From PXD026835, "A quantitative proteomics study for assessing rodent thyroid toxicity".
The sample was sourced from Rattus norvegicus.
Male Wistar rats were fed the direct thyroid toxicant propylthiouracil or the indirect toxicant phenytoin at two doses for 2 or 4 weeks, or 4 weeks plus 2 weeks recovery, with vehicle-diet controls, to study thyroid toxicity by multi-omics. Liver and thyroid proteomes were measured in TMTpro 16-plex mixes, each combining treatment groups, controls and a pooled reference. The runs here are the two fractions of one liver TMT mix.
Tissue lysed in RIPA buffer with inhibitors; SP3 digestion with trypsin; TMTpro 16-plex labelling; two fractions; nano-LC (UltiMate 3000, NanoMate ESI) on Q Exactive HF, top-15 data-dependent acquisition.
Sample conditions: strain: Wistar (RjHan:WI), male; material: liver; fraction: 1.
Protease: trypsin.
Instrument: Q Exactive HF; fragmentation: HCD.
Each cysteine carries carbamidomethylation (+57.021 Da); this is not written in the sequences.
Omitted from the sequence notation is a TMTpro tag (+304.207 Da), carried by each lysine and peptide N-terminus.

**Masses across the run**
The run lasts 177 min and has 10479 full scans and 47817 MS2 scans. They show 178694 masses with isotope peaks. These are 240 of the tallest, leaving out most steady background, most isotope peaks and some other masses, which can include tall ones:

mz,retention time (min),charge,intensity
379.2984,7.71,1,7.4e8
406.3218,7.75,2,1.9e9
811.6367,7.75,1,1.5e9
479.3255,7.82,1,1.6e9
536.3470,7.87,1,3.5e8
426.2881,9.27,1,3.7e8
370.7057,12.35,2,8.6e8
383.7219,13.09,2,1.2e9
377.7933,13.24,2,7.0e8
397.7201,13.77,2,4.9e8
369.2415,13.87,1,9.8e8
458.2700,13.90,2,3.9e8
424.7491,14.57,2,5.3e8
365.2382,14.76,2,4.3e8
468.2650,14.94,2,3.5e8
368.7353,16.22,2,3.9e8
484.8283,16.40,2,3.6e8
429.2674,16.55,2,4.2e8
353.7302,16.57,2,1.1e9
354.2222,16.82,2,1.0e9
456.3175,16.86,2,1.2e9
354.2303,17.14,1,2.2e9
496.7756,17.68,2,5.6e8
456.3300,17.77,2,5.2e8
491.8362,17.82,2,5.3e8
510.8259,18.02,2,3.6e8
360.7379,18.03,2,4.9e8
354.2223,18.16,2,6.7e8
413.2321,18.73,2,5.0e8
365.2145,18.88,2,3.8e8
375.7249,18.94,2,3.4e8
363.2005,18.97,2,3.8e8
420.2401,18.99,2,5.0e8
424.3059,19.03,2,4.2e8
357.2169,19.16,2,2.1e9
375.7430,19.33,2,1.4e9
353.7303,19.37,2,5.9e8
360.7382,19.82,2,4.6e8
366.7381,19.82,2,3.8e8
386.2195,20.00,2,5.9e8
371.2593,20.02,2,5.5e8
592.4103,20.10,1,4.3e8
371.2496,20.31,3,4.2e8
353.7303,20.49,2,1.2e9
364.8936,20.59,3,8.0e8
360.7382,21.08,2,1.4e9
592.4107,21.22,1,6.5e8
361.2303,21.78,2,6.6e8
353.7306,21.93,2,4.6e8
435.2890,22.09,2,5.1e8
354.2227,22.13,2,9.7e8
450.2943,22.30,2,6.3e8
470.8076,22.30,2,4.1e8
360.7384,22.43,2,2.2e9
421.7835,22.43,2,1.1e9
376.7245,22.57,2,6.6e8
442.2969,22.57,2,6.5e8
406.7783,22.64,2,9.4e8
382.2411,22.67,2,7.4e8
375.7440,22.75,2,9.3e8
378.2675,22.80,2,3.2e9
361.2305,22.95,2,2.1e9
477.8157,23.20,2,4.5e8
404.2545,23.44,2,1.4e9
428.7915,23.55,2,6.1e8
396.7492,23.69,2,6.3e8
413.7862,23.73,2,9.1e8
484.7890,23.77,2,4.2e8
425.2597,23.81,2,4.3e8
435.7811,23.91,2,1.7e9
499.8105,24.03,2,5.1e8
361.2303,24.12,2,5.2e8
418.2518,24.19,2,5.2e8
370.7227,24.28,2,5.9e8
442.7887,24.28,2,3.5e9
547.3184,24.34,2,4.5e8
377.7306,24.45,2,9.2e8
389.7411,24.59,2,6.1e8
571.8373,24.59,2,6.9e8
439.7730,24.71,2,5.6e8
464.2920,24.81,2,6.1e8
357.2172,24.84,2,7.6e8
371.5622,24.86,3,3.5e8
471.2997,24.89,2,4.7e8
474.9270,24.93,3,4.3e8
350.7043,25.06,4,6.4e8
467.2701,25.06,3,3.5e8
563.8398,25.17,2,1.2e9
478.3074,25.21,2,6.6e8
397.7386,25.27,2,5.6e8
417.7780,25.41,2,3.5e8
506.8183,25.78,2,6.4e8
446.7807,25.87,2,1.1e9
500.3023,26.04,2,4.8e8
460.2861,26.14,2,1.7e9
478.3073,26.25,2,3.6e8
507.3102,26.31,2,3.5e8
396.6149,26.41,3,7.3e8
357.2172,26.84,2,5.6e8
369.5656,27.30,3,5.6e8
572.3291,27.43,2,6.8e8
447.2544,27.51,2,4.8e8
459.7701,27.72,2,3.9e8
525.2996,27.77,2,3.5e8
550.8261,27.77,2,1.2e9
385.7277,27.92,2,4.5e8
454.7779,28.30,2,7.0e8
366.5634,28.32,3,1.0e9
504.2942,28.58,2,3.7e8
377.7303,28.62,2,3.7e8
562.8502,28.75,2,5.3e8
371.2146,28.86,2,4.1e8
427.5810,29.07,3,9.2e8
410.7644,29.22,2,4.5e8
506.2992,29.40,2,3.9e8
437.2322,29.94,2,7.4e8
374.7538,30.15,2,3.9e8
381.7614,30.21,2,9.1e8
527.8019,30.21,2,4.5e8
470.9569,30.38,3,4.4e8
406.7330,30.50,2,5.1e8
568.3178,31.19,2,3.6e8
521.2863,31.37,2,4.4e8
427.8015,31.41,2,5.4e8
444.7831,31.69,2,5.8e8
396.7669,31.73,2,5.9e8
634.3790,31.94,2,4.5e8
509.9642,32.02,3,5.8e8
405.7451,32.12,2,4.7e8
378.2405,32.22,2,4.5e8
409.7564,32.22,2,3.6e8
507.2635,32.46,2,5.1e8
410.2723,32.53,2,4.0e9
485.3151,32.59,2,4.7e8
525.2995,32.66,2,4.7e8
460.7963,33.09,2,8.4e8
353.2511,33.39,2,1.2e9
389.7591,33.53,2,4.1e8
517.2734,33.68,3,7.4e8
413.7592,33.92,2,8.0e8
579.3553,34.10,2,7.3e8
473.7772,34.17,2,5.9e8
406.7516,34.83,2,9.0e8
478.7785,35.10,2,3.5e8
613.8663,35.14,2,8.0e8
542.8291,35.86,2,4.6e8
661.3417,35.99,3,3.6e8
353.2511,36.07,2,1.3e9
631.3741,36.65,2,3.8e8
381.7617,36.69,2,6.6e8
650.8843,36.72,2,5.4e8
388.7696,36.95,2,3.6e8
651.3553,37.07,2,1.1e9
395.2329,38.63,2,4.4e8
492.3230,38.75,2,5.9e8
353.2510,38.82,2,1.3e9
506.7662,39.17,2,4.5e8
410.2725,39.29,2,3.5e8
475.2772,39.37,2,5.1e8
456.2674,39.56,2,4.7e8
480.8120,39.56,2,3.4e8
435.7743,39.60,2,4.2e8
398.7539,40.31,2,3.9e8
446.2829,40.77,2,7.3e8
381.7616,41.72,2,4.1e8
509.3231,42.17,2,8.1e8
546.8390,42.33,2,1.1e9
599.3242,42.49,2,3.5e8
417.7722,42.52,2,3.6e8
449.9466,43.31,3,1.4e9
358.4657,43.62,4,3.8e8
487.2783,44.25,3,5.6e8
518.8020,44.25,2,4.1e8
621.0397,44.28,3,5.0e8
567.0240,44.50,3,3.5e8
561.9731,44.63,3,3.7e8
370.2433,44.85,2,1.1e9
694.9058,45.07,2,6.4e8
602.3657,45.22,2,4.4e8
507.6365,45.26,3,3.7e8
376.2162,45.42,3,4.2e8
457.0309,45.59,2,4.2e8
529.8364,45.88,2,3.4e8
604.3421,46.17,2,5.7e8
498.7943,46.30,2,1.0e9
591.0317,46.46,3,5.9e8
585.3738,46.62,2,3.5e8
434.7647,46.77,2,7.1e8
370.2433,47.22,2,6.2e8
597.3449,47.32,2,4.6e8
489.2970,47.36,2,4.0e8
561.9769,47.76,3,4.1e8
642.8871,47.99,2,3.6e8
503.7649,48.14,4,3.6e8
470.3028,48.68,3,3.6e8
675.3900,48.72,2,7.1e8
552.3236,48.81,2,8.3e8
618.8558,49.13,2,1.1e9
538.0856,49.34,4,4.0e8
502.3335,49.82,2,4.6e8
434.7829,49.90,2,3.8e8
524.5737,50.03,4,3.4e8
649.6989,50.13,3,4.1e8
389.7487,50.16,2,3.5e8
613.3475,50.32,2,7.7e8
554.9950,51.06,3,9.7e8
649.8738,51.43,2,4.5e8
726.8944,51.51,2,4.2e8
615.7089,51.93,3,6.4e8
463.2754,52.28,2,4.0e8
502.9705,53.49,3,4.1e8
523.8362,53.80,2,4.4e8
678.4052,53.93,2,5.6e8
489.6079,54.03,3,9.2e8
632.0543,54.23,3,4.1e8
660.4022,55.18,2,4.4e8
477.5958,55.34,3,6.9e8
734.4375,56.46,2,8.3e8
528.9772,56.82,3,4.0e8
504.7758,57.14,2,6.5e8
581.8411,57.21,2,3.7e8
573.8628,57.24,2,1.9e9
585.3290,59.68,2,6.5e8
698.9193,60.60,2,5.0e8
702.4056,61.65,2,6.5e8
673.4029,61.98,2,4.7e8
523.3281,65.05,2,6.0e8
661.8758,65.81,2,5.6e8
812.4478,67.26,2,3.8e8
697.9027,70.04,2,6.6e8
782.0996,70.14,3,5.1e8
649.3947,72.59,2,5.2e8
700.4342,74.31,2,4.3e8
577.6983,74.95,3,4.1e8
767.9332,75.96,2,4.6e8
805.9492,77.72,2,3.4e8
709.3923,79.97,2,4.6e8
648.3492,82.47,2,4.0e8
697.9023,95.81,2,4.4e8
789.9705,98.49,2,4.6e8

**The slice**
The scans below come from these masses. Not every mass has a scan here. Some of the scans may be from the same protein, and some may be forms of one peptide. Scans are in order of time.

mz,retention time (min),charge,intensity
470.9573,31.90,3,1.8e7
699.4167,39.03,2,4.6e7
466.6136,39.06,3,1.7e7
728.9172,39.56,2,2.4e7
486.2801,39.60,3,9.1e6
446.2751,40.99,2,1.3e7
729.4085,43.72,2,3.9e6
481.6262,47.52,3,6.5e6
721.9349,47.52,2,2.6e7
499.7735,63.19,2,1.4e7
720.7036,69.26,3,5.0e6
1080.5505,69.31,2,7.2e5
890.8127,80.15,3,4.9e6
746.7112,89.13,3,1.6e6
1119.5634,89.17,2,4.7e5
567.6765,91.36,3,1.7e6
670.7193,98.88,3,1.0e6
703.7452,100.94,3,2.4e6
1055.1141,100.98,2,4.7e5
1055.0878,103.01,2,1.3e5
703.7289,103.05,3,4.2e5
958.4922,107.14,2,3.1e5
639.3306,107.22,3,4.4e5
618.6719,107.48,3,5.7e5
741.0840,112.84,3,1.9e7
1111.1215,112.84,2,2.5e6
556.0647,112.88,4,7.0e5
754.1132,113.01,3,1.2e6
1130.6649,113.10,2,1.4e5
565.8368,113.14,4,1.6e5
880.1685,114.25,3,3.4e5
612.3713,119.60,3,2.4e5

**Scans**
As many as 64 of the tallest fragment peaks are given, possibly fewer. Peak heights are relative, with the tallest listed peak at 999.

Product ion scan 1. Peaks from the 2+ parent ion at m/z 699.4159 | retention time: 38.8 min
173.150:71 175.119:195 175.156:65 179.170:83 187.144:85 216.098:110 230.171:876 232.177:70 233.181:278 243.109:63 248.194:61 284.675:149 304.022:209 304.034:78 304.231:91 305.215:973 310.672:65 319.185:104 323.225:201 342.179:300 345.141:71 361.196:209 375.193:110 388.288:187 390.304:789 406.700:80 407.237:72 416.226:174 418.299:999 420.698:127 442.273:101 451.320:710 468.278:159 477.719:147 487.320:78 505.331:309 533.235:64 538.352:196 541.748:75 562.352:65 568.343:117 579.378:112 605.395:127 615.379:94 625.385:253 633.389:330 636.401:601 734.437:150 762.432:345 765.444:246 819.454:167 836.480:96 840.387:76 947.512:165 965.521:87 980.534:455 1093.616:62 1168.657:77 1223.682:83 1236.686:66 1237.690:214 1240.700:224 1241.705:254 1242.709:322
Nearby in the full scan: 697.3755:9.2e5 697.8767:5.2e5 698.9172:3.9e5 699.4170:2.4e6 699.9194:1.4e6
Fragment ions: int(SQ) (216.10) | tag ion (305.22) | int(SQE) (345.14) | a1 (390.30) | b1 (418.30) | y1 (451.32) | b2-H2O (487.32) | b2 (505.33) | y2-NH3 (562.35) | y2 (579.38) | a3 (605.40) | b3-H2O (615.38) | b3 (633.39) | y3 (636.40) | a4 (734.44) | b4 (762.43) | y4 (765.44) | b5 (819.45) | b6 (947.51) | y6 (980.53)
Match: ISQEGQK
Confidence: confident
Other contenders: none
Protein: Trifunctional enzyme subunit alpha, mitochondrial (Hadha, Q64428)

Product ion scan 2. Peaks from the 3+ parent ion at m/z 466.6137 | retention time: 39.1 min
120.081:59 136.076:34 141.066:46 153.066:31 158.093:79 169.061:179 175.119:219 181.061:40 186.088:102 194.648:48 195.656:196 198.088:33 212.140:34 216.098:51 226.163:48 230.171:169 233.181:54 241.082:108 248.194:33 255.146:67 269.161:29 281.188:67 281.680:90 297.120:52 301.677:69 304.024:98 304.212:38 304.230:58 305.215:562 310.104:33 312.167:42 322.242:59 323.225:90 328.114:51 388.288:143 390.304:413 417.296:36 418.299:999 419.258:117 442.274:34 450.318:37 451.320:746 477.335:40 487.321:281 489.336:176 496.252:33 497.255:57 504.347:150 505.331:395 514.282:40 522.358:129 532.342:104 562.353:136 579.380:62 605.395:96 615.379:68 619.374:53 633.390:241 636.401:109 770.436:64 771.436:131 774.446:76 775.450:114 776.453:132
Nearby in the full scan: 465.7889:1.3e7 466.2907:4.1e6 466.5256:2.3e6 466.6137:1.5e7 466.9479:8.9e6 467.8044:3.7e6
The same neutral mass as scan 1, at another charge and at about the same time. Shared peaks include that scan's b1, b2, b3, y1, y2 and y3.
Fragment ions: int(GQ-CO) (158.09) | int(GQ) (186.09) | int(SQ-H2O) (198.09) | int(SQ) (216.10) | y1++ (226.16) | y2-NH3++ (281.68) | tag ion (305.22) | a1 (390.30) | b1 (418.30) | y1 (451.32) | a2 (477.34) | b2-H2O (487.32) | b2 (505.33) | y2-NH3 (562.35) | y2 (579.38) | a3 (605.40) | b3-H2O (615.38) | y3-NH3 (619.37) | b3 (633.39) | y3 (636.40)
Match: ISQEGQK
Confidence: confident
Other contenders: none
Protein: Trifunctional enzyme subunit alpha, mitochondrial (Hadha, Q64428)

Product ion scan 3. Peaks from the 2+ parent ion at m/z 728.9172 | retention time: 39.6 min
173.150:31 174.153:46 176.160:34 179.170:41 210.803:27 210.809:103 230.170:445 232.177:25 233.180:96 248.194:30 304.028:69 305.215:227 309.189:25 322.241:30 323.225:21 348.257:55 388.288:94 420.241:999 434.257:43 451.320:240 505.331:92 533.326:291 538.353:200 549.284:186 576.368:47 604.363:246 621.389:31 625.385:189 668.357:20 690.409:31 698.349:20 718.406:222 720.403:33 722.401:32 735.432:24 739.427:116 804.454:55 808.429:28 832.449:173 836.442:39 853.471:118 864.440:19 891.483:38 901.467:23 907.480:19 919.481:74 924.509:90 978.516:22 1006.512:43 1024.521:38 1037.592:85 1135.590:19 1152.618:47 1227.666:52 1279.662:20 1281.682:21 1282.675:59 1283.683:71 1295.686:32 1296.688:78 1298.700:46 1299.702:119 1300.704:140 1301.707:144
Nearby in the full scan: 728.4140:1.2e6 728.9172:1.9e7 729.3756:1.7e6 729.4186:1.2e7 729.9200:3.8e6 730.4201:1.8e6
Fragment ions: tag ion (305.22) | b1 (420.24) | y1 (451.32) | a2 (505.33) | b2 (533.33) | y2 (538.35) | a3 (576.37) | b3 (604.36) | y3 (625.39) | a4 (690.41) | b4 (718.41) | parent-NH3++ (720.40) | y4-NH3 (722.40) | y4 (739.43) | a5 (804.45) | b5 (832.45) | y5-NH3 (836.44) | y5 (853.47) | a6 (891.48) | b6-H2O (901.47) | y6-NH3 (907.48) | b6 (919.48) | y6 (924.51) | a7 (978.52) | b7 (1006.51) | y7 (1037.59)
Match: DLANNSSK
Confidence: confident
Other contenders: none
Protein: Trifunctional enzyme subunit alpha, mitochondrial (Hadha, Q64428)

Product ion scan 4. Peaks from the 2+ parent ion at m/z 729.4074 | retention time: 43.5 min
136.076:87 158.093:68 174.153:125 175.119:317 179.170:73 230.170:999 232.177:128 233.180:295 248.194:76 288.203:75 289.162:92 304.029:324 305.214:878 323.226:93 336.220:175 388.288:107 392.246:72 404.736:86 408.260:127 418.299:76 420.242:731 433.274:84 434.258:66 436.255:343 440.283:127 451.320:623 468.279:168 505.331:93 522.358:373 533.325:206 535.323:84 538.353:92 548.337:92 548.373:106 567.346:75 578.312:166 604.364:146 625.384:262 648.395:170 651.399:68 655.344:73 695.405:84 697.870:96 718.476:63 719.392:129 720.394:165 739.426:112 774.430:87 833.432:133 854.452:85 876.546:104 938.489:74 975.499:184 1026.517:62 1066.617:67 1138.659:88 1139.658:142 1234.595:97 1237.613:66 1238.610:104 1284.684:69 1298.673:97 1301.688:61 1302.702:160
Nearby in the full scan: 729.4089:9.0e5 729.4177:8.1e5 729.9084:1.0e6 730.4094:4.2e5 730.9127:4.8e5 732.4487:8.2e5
Relative to scan 3, the neutral mass is about 0.98 Da heavier. Recurring here: scan 3's b1, b2, b3, y1, y2, y3 and y4. Moved by the same mass: that scan's b4 to 719.39, b5 to 833.43, y5 to 854.45.
Fragment ions: tag ion (305.21) | a1 (392.25) | b1 (420.24) | y1 (451.32) | a2 (505.33) | b2 (533.33) | y2 (538.35) | b3 (604.36) | y3 (625.38) | b4 (719.39) | y4 (739.43) | b5 (833.43) | y5 (854.45)
Match: DLAN[Deamidated]NSSK
Confidence: confident
Other contenders: none
Protein: Trifunctional enzyme subunit alpha, mitochondrial (Hadha, Q64428)

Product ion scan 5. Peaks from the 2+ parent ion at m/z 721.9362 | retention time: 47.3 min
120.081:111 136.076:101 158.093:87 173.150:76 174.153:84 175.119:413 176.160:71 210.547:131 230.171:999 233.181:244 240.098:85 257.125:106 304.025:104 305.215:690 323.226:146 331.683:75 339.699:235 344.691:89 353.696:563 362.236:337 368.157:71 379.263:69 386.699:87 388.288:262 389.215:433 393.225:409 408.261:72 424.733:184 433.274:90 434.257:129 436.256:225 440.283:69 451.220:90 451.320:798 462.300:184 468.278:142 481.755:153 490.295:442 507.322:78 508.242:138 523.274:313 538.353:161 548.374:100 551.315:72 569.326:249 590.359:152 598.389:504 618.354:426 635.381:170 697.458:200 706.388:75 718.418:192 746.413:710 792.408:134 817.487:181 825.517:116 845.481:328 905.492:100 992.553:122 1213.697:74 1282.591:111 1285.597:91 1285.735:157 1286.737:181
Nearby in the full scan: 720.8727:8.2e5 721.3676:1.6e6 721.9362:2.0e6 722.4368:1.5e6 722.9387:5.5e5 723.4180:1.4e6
Fragment ions: immonium F (120.08) | tag ion (305.22) | b1 (362.24) | y1 (451.32) | a2 (462.30) | b2 (490.30) | a3 (590.36) | y2 (598.39) | b3 (618.35) | y3 (697.46) | a4 (718.42) | b4 (746.41) | a5 (817.49) | y4 (825.52) | b5 (845.48) | b6 (992.55)
Match: GQQQVFK
Confidence: confident
Other contenders: none
Protein: Trifunctional enzyme subunit alpha, mitochondrial (Hadha, Q64428)

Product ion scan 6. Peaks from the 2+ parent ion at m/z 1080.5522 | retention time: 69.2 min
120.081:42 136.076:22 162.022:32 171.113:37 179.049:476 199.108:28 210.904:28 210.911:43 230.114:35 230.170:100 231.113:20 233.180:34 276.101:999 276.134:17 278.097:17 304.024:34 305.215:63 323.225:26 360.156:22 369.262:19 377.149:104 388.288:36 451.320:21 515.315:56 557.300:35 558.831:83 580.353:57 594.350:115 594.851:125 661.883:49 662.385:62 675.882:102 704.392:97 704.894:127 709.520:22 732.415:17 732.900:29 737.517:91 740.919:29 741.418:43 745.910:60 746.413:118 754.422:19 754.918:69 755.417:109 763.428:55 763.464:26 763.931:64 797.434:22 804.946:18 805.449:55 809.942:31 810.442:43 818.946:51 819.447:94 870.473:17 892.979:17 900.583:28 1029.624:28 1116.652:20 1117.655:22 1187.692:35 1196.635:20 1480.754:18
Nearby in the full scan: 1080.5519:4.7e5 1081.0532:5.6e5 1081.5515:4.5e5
Fragment ions: immonium F (120.08) | immonium Y (136.08) | int(TP-CO) (171.11) | y1 (179.05) | int(TP) (199.11) | int(TQ) (230.11) | y2 (276.10) | int(QF) (276.13) | tag ion (305.22) | y3 (377.15) | b6++ (675.88) | b7++ (704.39) | b7++ iso1 (704.89) | a1 (709.52) | b1 (737.52) | b8-H2O++ (745.91) | b8++ (754.92) | b8++ iso1 (755.42) | b9-H2O++ (809.94) | b9-H2O++ iso1 (810.44) | b9++ (818.95) | b9++ iso1 (819.45) | b2 (900.58) | b3 (1029.62) | b4 (1116.65) | b4 iso1 (1117.66) | b5 (1187.69)
Match: KYESAYGTQFTPC
Confidence: confident
Other contenders: none
Protein: Trifunctional enzyme subunit alpha, mitochondrial (Hadha, Q64428)

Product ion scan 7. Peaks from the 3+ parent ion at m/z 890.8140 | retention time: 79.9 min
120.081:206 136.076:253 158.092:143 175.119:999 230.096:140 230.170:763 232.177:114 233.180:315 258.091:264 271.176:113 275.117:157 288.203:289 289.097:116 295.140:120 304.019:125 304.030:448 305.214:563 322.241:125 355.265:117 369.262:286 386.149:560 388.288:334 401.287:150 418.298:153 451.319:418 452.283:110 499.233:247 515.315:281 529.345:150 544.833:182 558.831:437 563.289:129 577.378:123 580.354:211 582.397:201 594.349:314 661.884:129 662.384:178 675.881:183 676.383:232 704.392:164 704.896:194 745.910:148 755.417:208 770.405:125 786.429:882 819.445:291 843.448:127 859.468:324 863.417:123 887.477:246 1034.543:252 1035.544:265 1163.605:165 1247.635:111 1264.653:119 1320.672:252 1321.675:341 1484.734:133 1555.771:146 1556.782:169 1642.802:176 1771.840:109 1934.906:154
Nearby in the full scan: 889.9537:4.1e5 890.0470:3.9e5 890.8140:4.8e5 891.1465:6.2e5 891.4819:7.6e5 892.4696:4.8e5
Against scan 6, the neutral mass is about 510.33 Da heavier. Shared peaks include that scan's b6++ and b7++. Shifted by that mass: scan 6's y2 to 786.43 (y6 here), y3 to 887.48 (y7 here).
Fragment ions: immonium F (120.08) | immonium Y (136.08) | y1-NH3 (158.09) | y1 (175.12) | y2-NH3 (271.18) | y2 (288.20) | tag ion (305.21) | b1++ (369.26) | int(PCQ) (386.15) | y3 (401.29) | int(PCQL) (499.23) | b3++ (515.32) | y4 (529.35) | b4++ (558.83) | b5++ (594.35) | b6++ (675.88) | b6++ iso1 (676.38) | b7++ (704.39) | b7++ iso1 (704.90) | b8-H2O++ (745.91) | y6 (786.43) | y7 (887.48) | y8 (1034.54) | y8 iso1 (1035.54) | y11 (1320.67) | y11 iso1 (1321.68)
Match: KYESAYGTQFTPCQLLR
Confidence: confident
Other contenders: none
Protein: Trifunctional enzyme subunit alpha, mitochondrial (Hadha, Q64428)

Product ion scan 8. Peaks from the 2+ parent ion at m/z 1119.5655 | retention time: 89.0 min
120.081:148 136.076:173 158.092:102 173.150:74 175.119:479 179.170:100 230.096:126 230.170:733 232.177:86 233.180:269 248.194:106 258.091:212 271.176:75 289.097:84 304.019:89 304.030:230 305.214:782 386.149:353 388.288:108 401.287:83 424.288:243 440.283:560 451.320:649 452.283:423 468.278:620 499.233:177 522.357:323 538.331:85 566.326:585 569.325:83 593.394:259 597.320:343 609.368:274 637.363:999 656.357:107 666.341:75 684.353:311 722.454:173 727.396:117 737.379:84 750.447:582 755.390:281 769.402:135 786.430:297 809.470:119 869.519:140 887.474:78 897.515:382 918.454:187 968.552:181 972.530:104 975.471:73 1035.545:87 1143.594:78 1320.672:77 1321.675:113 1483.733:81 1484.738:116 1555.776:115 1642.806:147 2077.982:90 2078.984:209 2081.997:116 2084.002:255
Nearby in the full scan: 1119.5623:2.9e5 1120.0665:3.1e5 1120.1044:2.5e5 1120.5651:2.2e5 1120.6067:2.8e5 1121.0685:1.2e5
Against scan 7, the neutral mass is about 432.30 Da lighter. The peaks in common include scan 7's y1, y3, y6, y7 and y11.
Fragment ions: immonium F (120.08) | immonium Y (136.08) | y1-NH3 (158.09) | y1 (175.12) | y2-NH3 (271.18) | tag ion (305.21) | int(PCQ) (386.15) | y3 (401.29) | a1 (440.28) | b1 (468.28) | int(PCQL) (499.23) | a2 (569.33) | b2 (597.32) | a3 (656.36) | b3-H2O (666.34) | b3 (684.35) | a4 (727.40) | b4-H2O (737.38) | b4 (755.39) | y6-NH3 (769.40) | y6 (786.43) | y7 (887.47) | b5 (918.45) | b6 (975.47) | y11 (1320.67) | y11 iso1 (1321.68) | y12 (1483.73) | y12 iso1 (1484.74)
Match: YESAYGTQFTPCQLLR
Confidence: confident
Other contenders: none
Protein: Trifunctional enzyme subunit alpha, mitochondrial (Hadha, Q64428)

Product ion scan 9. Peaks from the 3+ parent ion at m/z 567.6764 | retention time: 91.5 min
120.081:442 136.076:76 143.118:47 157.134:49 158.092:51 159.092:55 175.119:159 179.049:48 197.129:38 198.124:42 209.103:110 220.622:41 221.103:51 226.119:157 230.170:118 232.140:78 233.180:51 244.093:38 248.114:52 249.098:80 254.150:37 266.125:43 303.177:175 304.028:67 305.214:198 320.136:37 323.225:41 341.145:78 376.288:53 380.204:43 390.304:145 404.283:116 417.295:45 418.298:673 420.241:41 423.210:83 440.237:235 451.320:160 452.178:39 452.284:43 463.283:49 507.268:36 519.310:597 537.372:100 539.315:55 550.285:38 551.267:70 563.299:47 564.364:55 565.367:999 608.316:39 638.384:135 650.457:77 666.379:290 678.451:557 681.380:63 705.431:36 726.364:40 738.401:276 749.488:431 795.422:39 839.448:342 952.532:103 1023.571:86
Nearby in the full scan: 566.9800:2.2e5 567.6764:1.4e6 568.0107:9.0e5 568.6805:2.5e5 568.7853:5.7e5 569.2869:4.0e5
Fragment ions: immonium F (120.08) | y1-NH3 (158.09) | y1 (175.12) | int(HA) (209.10) | y4++ (220.62) | y2 (232.14) | int(QH) (266.13) | y3 (303.18) | tag ion (305.21) | a1 (390.30) | b1 (418.30) | y4-NH3 (423.21) | y4 (440.24) | a2 (537.37) | y5-NH3 (551.27) | b2 (565.37) | a3 (650.46) | b3 (678.45) | y6 (681.38) | y7 (738.40) | b4 (749.49) | y8 (839.45) | y9 (952.53) | y10 (1023.57)
Match: LFIALTGLQHAGR
Confidence: confident
Other contenders: none
Protein: Complex I assembly factor ACAD9, mitochondrial (Acad9, B1WC61)

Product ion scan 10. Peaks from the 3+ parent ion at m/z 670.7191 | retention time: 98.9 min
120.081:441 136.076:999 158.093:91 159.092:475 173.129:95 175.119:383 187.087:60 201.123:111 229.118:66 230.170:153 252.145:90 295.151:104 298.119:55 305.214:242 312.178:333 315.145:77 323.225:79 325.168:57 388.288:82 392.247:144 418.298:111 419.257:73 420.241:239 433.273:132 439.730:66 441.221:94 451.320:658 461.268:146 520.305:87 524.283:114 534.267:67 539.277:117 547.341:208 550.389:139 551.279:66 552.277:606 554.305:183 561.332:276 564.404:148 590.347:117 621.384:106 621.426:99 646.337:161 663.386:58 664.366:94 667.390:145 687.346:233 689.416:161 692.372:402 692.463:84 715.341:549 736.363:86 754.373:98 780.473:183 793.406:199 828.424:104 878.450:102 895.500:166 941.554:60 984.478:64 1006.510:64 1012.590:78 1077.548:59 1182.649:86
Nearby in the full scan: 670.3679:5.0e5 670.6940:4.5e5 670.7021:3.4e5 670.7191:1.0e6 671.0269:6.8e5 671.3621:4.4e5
Fragment ions: immonium W (159.09) | tag ion (305.21) | b1 (433.27) | y1 (451.32) | y2 (550.39) | b2 (561.33) | y3 (621.43) | b3 (692.37) | y4 (692.46) | b4 (878.45) | b5 (1006.51) | b6 (1077.55)
Match: QQMWQAIQAAVK
Confidence: confident
Other contenders: none
Protein: ATP binding cassette subfamily A member 6 (Abca6, M0R890)

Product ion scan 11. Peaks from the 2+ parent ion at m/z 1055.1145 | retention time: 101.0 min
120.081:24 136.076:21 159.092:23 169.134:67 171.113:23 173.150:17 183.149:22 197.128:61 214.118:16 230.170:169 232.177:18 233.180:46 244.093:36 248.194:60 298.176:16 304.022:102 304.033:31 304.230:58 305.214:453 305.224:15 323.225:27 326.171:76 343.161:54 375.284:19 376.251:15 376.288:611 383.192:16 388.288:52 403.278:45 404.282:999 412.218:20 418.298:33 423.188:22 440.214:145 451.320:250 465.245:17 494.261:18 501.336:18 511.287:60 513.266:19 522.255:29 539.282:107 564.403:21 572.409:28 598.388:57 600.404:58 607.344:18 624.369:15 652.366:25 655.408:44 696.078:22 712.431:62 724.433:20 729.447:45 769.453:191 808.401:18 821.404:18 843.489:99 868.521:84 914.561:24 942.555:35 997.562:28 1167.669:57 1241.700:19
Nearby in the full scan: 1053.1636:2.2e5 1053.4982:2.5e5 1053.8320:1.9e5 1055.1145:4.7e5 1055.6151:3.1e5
Fragment ions: immonium F (120.08) | int(PV-CO) (169.13) | int(LG) (171.11) | int(PV) (197.13) | int(NV) (214.12) | int(EN) (244.09) | tag ion (305.21) | int(PVE) (326.17) | int(VEN) (343.16) | a1 (376.29) | b1 (404.28) | int(PVEN) (440.21) | y1 (451.32) | b2 (501.34) | int(PVENV) (539.28) | a3 (572.41) | y2 (598.39) | b3 (600.40) | int(PVENVL) (652.37) | y3 (655.41) | y4 (712.43) | b4 (729.45) | y5 (769.45) | b5 (843.49) | y6 (868.52) | a6 (914.56) | b6 (942.56) | y7 (997.56) | y9 (1167.67) | b9 (1241.70)
Match: VPVENVLGEVGGGFK
Confidence: confident
Other contenders: none
Protein: Complex I assembly factor ACAD9, mitochondrial (Acad9, B1WC61)

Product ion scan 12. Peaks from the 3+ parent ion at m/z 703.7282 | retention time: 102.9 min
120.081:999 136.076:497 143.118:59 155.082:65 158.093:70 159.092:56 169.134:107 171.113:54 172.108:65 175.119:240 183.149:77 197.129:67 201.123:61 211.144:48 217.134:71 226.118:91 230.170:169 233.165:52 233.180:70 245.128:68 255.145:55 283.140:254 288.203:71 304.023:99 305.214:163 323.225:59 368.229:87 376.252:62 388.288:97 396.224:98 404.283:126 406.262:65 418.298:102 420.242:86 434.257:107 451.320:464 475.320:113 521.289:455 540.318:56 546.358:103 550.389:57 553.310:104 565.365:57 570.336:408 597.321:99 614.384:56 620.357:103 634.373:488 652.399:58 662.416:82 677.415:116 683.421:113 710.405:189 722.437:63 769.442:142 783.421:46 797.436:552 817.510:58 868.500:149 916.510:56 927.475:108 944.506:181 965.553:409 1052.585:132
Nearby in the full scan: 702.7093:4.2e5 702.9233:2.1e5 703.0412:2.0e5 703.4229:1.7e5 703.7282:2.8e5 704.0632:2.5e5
Fragment ions: immonium F (120.08) | immonium Y (136.08) | int(GL-CO) (143.12) | int(PG) (155.08) | y1-NH3 (158.09) | int(GL) (171.11) | y1 (175.12) | int(LP-CO) (183.15) | int(LS) (201.12) | int(LP) (211.14) | int(PQ) (226.12) | int(PGQ) (283.14) | y2 (288.20) | tag ion (305.21) | int(PGQL) (396.22) | b1 (406.26) | b2 (521.29) | y5-NH3 (553.31) | y5 (570.34) | b3 (634.37) | y6 (683.42) | a4 (769.44) | b4 (797.44) | y8 (868.50) | a5 (916.51) | b5 (944.51) | y9 (965.55) | y10 (1052.59)
Match: TDLYFLSPGQLPQGLR
Confidence: confident
Other contenders: none
Protein: ATP binding cassette subfamily A member 6 (Abca6, M0R890)

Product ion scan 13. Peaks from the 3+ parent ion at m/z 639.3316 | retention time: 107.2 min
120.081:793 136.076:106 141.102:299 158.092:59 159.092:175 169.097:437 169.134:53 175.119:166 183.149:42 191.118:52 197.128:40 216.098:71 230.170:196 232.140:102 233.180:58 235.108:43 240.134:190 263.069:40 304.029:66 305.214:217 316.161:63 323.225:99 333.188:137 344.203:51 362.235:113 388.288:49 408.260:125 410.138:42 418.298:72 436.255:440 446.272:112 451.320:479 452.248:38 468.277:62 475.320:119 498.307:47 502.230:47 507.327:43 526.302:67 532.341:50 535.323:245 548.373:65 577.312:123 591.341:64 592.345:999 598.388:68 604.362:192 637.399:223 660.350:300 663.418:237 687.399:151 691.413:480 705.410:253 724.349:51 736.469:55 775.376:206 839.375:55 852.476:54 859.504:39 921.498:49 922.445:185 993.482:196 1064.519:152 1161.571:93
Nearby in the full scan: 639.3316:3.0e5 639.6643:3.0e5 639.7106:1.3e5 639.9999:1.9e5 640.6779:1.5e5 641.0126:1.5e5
Fragment ions: immonium F (120.08) | int(PA-CO) (141.10) | y1-NH3 (158.09) | int(PA) (169.10) | int(VP-CO) (169.13) | y1 (175.12) | int(VP) (197.13) | y2 (232.14) | int(PAA) (240.13) | int(DM[Oxidation]) (263.07) | tag ion (305.21) | y3-NH3 (316.16) | y3 (333.19) | a1 (408.26) | int(FDM[Oxidation]) (410.14) | b1 (436.26) | y4 (446.27) | int(PAAFD) (502.23) | a2 (507.33) | b2 (535.32) | y5 (577.31) | b3 (592.35) | y6-CH4SO (660.35) | a4 (663.42) | b4 (691.41) | y6 (724.35) | y7-CH4SO (775.38) | y7 (839.38) | b6 (859.50) | y8-CH4SO (922.45) | y9-CH4SO (993.48) | y10-CH4SO (1064.52) | y11-CH4SO (1161.57)
Match: MVGVPAAFDM[Oxidation]MLTGR
Confidence: probable
Other contenders: none
Protein: Trifunctional enzyme subunit alpha, mitochondrial (Hadha, Q64428)

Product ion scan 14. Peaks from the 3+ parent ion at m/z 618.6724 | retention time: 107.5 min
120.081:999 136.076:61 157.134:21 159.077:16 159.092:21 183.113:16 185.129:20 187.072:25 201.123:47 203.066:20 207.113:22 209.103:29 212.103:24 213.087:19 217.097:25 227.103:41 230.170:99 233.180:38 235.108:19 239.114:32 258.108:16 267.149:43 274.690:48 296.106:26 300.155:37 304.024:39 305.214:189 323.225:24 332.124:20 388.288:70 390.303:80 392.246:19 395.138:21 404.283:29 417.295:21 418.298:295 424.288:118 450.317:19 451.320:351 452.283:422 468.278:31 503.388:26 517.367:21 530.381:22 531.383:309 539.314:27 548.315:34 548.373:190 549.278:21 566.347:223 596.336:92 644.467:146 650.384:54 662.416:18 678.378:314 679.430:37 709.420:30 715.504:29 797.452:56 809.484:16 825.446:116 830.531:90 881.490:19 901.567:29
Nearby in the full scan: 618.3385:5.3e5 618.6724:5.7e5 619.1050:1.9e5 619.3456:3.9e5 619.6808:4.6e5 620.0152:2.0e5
Fragment ions: immonium F (120.08) | int(SD) (203.07) | int(FS-CO) (207.11) | int(FS-H2O) (217.10) | int(PE) (227.10) | int(FS) (235.11) | tag ion (305.21) | a1 (424.29) | y1 (451.32) | b1 (452.28) | y2 (566.35) | a3 (650.38) | b3 (678.38) | y3 (679.43) | a4 (797.45) | b4 (825.45) | y5 (881.49)
Match: FPEFFSDLDK at M+1
Confidence: confident
Other contenders: none
Protein: ATP binding cassette subfamily A member 6 (Abca6, M0R890)

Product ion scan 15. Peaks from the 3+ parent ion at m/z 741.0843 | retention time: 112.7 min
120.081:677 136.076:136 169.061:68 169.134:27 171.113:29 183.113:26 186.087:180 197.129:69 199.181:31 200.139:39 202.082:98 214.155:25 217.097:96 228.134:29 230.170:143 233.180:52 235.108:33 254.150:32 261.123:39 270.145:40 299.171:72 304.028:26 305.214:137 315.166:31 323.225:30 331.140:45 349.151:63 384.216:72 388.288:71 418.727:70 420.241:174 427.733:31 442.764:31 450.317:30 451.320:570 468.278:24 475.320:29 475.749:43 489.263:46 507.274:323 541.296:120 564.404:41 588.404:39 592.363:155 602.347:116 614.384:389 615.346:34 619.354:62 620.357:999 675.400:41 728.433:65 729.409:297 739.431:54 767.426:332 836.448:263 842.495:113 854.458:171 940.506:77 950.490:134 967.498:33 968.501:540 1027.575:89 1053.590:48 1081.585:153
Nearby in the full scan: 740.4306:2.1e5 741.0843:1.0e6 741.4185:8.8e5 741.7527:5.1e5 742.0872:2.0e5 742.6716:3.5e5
Fragment ions: immonium F (120.08) | immonium Y (136.08) | int(IG) (171.11) | int(GQ) (186.09) | int(NL-CO) (200.14) | int(SN) (202.08) | int(FS-H2O) (217.10) | int(NL) (228.13) | int(FS) (235.11) | int(IGQ) (299.17) | tag ion (305.21) | int(SNL) (315.17) | int(FSN-H2O) (331.14) | int(FSN) (349.15) | b1 (420.24) | y1 (451.32) | b2-H2O (489.26) | b2 (507.27) | a3 (592.36) | b3-H2O (602.35) | y2 (614.38) | b3 (620.36) | y3 (729.41) | a4 (739.43) | b4 (767.43) | b5-H2O (836.45) | y4 (842.50) | b5 (854.46) | a6 (940.51) | b6-H2O (950.49) | b6 (968.50) | y6 (1027.58) | a7 (1053.59) | b7 (1081.59)
Match: DSIFSNLIGQLDYK
Confidence: confident
Other contenders: none
Protein: Trifunctional enzyme subunit alpha, mitochondrial (Hadha, Q64428)

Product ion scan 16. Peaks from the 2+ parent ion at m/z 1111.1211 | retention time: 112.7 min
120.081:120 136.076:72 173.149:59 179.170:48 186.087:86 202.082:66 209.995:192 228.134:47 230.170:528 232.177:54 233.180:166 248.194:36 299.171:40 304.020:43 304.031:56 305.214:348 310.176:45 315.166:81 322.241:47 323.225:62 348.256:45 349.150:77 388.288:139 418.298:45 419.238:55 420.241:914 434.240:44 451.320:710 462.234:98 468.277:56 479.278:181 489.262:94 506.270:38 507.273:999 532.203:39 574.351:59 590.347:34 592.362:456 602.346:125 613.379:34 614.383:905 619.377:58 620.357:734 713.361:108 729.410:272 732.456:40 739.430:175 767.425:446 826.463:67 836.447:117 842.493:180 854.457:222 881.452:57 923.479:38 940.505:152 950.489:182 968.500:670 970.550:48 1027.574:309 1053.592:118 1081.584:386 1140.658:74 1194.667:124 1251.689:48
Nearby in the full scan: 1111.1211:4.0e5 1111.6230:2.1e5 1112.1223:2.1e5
Same neutral mass as scan 15, at another charge and at about the same time. The peaks in common include scan 15's b5, b6, b7, y1, y2, y3, y4 and y6.
Fragment ions: immonium F (120.08) | immonium Y (136.08) | int(GQ) (186.09) | int(SN) (202.08) | int(NL) (228.13) | int(IGQ) (299.17) | tag ion (305.21) | int(SNL) (315.17) | int(FSN) (349.15) | b1 (420.24) | y1 (451.32) | int(IFSN) (462.23) | a2 (479.28) | b2-H2O (489.26) | b2 (507.27) | a3 (592.36) | b3-H2O (602.35) | y2 (614.38) | b3 (620.36) | y3 (729.41) | a4 (739.43) | b4 (767.43) | a5 (826.46) | b5-H2O (836.45) | y4 (842.49) | b5 (854.46) | a6 (940.51) | b6-H2O (950.49) | b6 (968.50) | y5 (970.55) | y6 (1027.57) | a7 (1053.59) | b7 (1081.58) | y7 (1140.66) | b8 (1194.67) | b9 (1251.69)
Match: DSIFSNLIGQLDYK
Confidence: confident
Other contenders: none
Protein: Trifunctional enzyme subunit alpha, mitochondrial (Hadha, Q64428)

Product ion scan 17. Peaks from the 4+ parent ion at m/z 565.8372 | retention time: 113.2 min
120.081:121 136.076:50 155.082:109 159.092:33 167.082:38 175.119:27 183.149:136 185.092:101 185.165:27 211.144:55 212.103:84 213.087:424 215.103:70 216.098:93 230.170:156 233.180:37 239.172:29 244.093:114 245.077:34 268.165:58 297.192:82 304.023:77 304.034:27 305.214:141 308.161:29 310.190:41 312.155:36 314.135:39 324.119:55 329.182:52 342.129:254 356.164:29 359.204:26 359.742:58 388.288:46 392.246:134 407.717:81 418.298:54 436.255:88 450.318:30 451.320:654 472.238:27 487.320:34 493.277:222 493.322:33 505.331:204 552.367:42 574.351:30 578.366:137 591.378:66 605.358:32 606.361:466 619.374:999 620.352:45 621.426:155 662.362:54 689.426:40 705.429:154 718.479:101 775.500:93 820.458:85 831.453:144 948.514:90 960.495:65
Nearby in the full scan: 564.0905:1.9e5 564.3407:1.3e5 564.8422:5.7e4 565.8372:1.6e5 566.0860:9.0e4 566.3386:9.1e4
Fragment ions: int(GPG) (212.10) | int(PLG) (268.17) | tag ion (305.21) | int(VDP) (312.16) | y4++ (359.74) | b1 (436.26) | y1 (451.32) | b2 (493.28) | y7++ (493.32) | a3 (578.37) | b3 (606.36) | y3 (621.43) | b4 (705.43) | y4 (718.48) | y5 (775.50) | b5 (820.46) | b6 (948.51)
Match: MGLVDQLVDPLGPGIK
Confidence: confident
Other contenders: none
Protein: Trifunctional enzyme subunit alpha, mitochondrial (Hadha, Q64428)

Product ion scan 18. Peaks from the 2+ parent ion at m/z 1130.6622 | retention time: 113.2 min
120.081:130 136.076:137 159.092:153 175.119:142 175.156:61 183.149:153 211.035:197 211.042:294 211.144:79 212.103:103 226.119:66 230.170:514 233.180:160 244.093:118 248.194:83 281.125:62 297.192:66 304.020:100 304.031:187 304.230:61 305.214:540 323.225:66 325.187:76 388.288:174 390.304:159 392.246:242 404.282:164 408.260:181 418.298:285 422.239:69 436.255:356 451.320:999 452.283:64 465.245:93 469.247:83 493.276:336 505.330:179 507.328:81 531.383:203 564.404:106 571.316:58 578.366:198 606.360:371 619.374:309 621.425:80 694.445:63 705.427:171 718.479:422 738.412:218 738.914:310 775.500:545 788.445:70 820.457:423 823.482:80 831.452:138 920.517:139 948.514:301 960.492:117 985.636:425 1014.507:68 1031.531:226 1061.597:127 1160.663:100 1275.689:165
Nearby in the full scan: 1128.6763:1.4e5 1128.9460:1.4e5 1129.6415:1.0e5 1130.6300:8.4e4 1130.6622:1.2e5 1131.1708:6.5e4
Same neutral mass as scan 17, in a different charge state and at about the same time. Shared peaks include that scan's b3, b4, b5, b6, y1, y3, y4 and y5.
Fragment ions: int(PL-CO) (183.15) | int(PL) (211.14) | int(GPG) (212.10) | int(DQ) (244.09) | tag ion (305.21) | int(LGPG) (325.19) | a1 (408.26) | int(PLGPG) (422.24) | b1 (436.26) | y1 (451.32) | b2 (493.28) | y2 (564.40) | a3 (578.37) | b3 (606.36) | y3 (621.43) | b4 (705.43) | y4 (718.48) | y5 (775.50) | b5 (820.46) | a6 (920.52) | b6 (948.51) | y7 (985.64) | b7 (1061.60) | b8 (1160.66) | b9 (1275.69)
Match: MGLVDQLVDPLGPGIK
Confidence: confident
Other contenders: none
Protein: Trifunctional enzyme subunit alpha, mitochondrial (Hadha, Q64428)

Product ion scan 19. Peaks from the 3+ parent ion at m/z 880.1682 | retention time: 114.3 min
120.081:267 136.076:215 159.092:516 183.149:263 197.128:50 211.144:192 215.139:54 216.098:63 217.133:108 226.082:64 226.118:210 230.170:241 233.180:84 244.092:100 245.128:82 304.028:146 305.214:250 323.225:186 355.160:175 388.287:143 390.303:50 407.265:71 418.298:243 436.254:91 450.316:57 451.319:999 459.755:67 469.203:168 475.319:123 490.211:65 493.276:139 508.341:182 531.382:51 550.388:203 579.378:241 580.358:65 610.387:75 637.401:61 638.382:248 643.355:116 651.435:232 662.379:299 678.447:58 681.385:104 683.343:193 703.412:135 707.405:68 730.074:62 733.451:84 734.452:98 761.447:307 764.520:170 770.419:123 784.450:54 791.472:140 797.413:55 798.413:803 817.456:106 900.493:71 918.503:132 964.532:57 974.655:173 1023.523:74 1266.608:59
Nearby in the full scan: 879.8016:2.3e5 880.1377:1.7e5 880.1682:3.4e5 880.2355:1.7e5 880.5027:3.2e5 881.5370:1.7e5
Fragment ions: immonium Y (136.08) | immonium W (159.09) | int(PI-CO) (183.15) | int(LT-H2O) (197.13) | int(PI) (211.14) | int(LT) (215.14) | int(EN-CO) (216.10) | int(EN-H2O) (226.08) | int(PQ) (226.12) | int(EN) (244.09) | tag ion (305.21) | int(PQE) (355.16) | a1 (390.30) | b1 (418.30) | y1 (451.32) | int(PQEN) (469.20) | b2 (475.32) | y2 (550.39) | a3 (610.39) | b3 (638.38) | y3 (651.44) | y4 (764.52) | a4 (770.42) | b4 (798.41) | y6 (974.66) | b6 (1023.52) | b8 (1266.61)
Match: LGYCPQENVLWPILTVK
Confidence: confident
Other contenders: none
Protein: ATP binding cassette subfamily A member 6 (Abca6, M0R890)

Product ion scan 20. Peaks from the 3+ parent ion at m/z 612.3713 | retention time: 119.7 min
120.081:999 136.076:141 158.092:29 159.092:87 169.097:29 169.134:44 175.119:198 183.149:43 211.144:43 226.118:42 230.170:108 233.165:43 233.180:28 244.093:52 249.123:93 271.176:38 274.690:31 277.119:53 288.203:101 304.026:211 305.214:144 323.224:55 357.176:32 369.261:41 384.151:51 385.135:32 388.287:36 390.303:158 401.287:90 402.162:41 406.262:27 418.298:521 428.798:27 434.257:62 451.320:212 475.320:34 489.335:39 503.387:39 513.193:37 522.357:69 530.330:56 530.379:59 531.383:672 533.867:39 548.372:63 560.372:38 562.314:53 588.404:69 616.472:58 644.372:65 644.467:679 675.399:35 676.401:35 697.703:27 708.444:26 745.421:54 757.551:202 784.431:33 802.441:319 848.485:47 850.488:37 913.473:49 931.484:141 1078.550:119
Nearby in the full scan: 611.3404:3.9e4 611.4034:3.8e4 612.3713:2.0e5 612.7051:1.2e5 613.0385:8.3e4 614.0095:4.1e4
Fragment ions: immonium F (120.08) | y1-NH3 (158.09) | y1 (175.12) | int(NE) (244.09) | int(FE-CO) (249.12) | y2-NH3 (271.18) | int(FE) (277.12) | y2 (288.20) | tag ion (305.21) | int(NEI) (357.18) | a1 (390.30) | y3 (401.29) | int(EGTN) (402.16) | b1 (418.30) | a2 (503.39) | y4 (530.33) | b2 (531.38) | a3 (616.47) | y5 (644.37) | b3 (644.47) | y6 (745.42) | b4 (757.55) | y7-H2O (784.43) | y7 (802.44) | y8-H2O (913.47) | y8 (931.48) | y9 (1078.55)
Match: ILLIFEGTNEILR
Confidence: confident
Other contenders: none
Protein: Complex I assembly factor ACAD9, mitochondrial (Acad9, B1WC61)

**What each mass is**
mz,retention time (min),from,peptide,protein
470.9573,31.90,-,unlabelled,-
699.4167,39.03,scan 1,ISQEGQK,Hadha
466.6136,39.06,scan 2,ISQEGQK,Hadha
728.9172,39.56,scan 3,DLANNSSK,Hadha
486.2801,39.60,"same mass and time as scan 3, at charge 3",DLANNSSK,Hadha
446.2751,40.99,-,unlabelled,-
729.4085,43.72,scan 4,DLAN[Deamidated]NSSK,Hadha
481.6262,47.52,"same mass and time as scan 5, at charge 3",GQQQVFK,Hadha
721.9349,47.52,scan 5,GQQQVFK,Hadha
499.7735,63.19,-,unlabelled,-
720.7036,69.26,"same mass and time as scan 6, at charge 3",KYESAYGTQFTPC,Hadha
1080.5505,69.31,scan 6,KYESAYGTQFTPC,Hadha
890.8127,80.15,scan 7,KYESAYGTQFTPCQLLR,Hadha
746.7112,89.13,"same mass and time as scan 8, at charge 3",YESAYGTQFTPCQLLR,Hadha
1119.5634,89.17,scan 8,YESAYGTQFTPCQLLR,Hadha
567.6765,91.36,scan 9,LFIALTGLQHAGR,Acad9
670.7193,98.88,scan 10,QQMWQAIQAAVK,Abca6
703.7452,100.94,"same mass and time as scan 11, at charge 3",VPVENVLGEVGGGFK,Acad9
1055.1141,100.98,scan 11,VPVENVLGEVGGGFK,Acad9
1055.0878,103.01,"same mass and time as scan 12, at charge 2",TDLYFLSPGQLPQGLR,Abca6
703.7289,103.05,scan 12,TDLYFLSPGQLPQGLR,Abca6
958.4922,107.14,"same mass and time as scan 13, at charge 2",MVGVPAAFDM[Oxidation]MLTGR,Hadha
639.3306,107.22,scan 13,MVGVPAAFDM[Oxidation]MLTGR,Hadha
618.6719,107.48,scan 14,FPEFFSDLDK at M+1,Abca6
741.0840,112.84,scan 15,DSIFSNLIGQLDYK,Hadha
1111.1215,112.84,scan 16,DSIFSNLIGQLDYK,Hadha
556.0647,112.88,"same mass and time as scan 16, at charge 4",DSIFSNLIGQLDYK,Hadha
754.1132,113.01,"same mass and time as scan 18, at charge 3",MGLVDQLVDPLGPGIK,Hadha
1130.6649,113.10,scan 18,MGLVDQLVDPLGPGIK,Hadha
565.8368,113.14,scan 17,MGLVDQLVDPLGPGIK,Hadha
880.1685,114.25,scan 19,LGYCPQENVLWPILTVK,Abca6
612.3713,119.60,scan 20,ILLIFEGTNEILR,Acad9

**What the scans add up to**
- Scans 1, 2, 3, 4, 5, 6, 7, 8, 13, 15, 16, 17 and 18: 9 peptides of Trifunctional enzyme subunit alpha, mitochondrial (Hadha, Q64428). These scans cover residues 119-125, 191-205, 215-230, 400-406, 423-436 and 735-759 of its 763 residues.
- Scans 9, 11 and 20: 3 peptides of Complex I assembly factor ACAD9, mitochondrial (Acad9, B1WC61). These scans cover residues 284-298 and 425-450 of its 625 residues.
- Scans 10, 12, 14 and 19: 4 peptides of ATP binding cassette subfamily A member 6 (Abca6, M0R890). These scans cover residues 757-766, 890-905, 1366-1382 and 1459-1470 of its 1627 residues.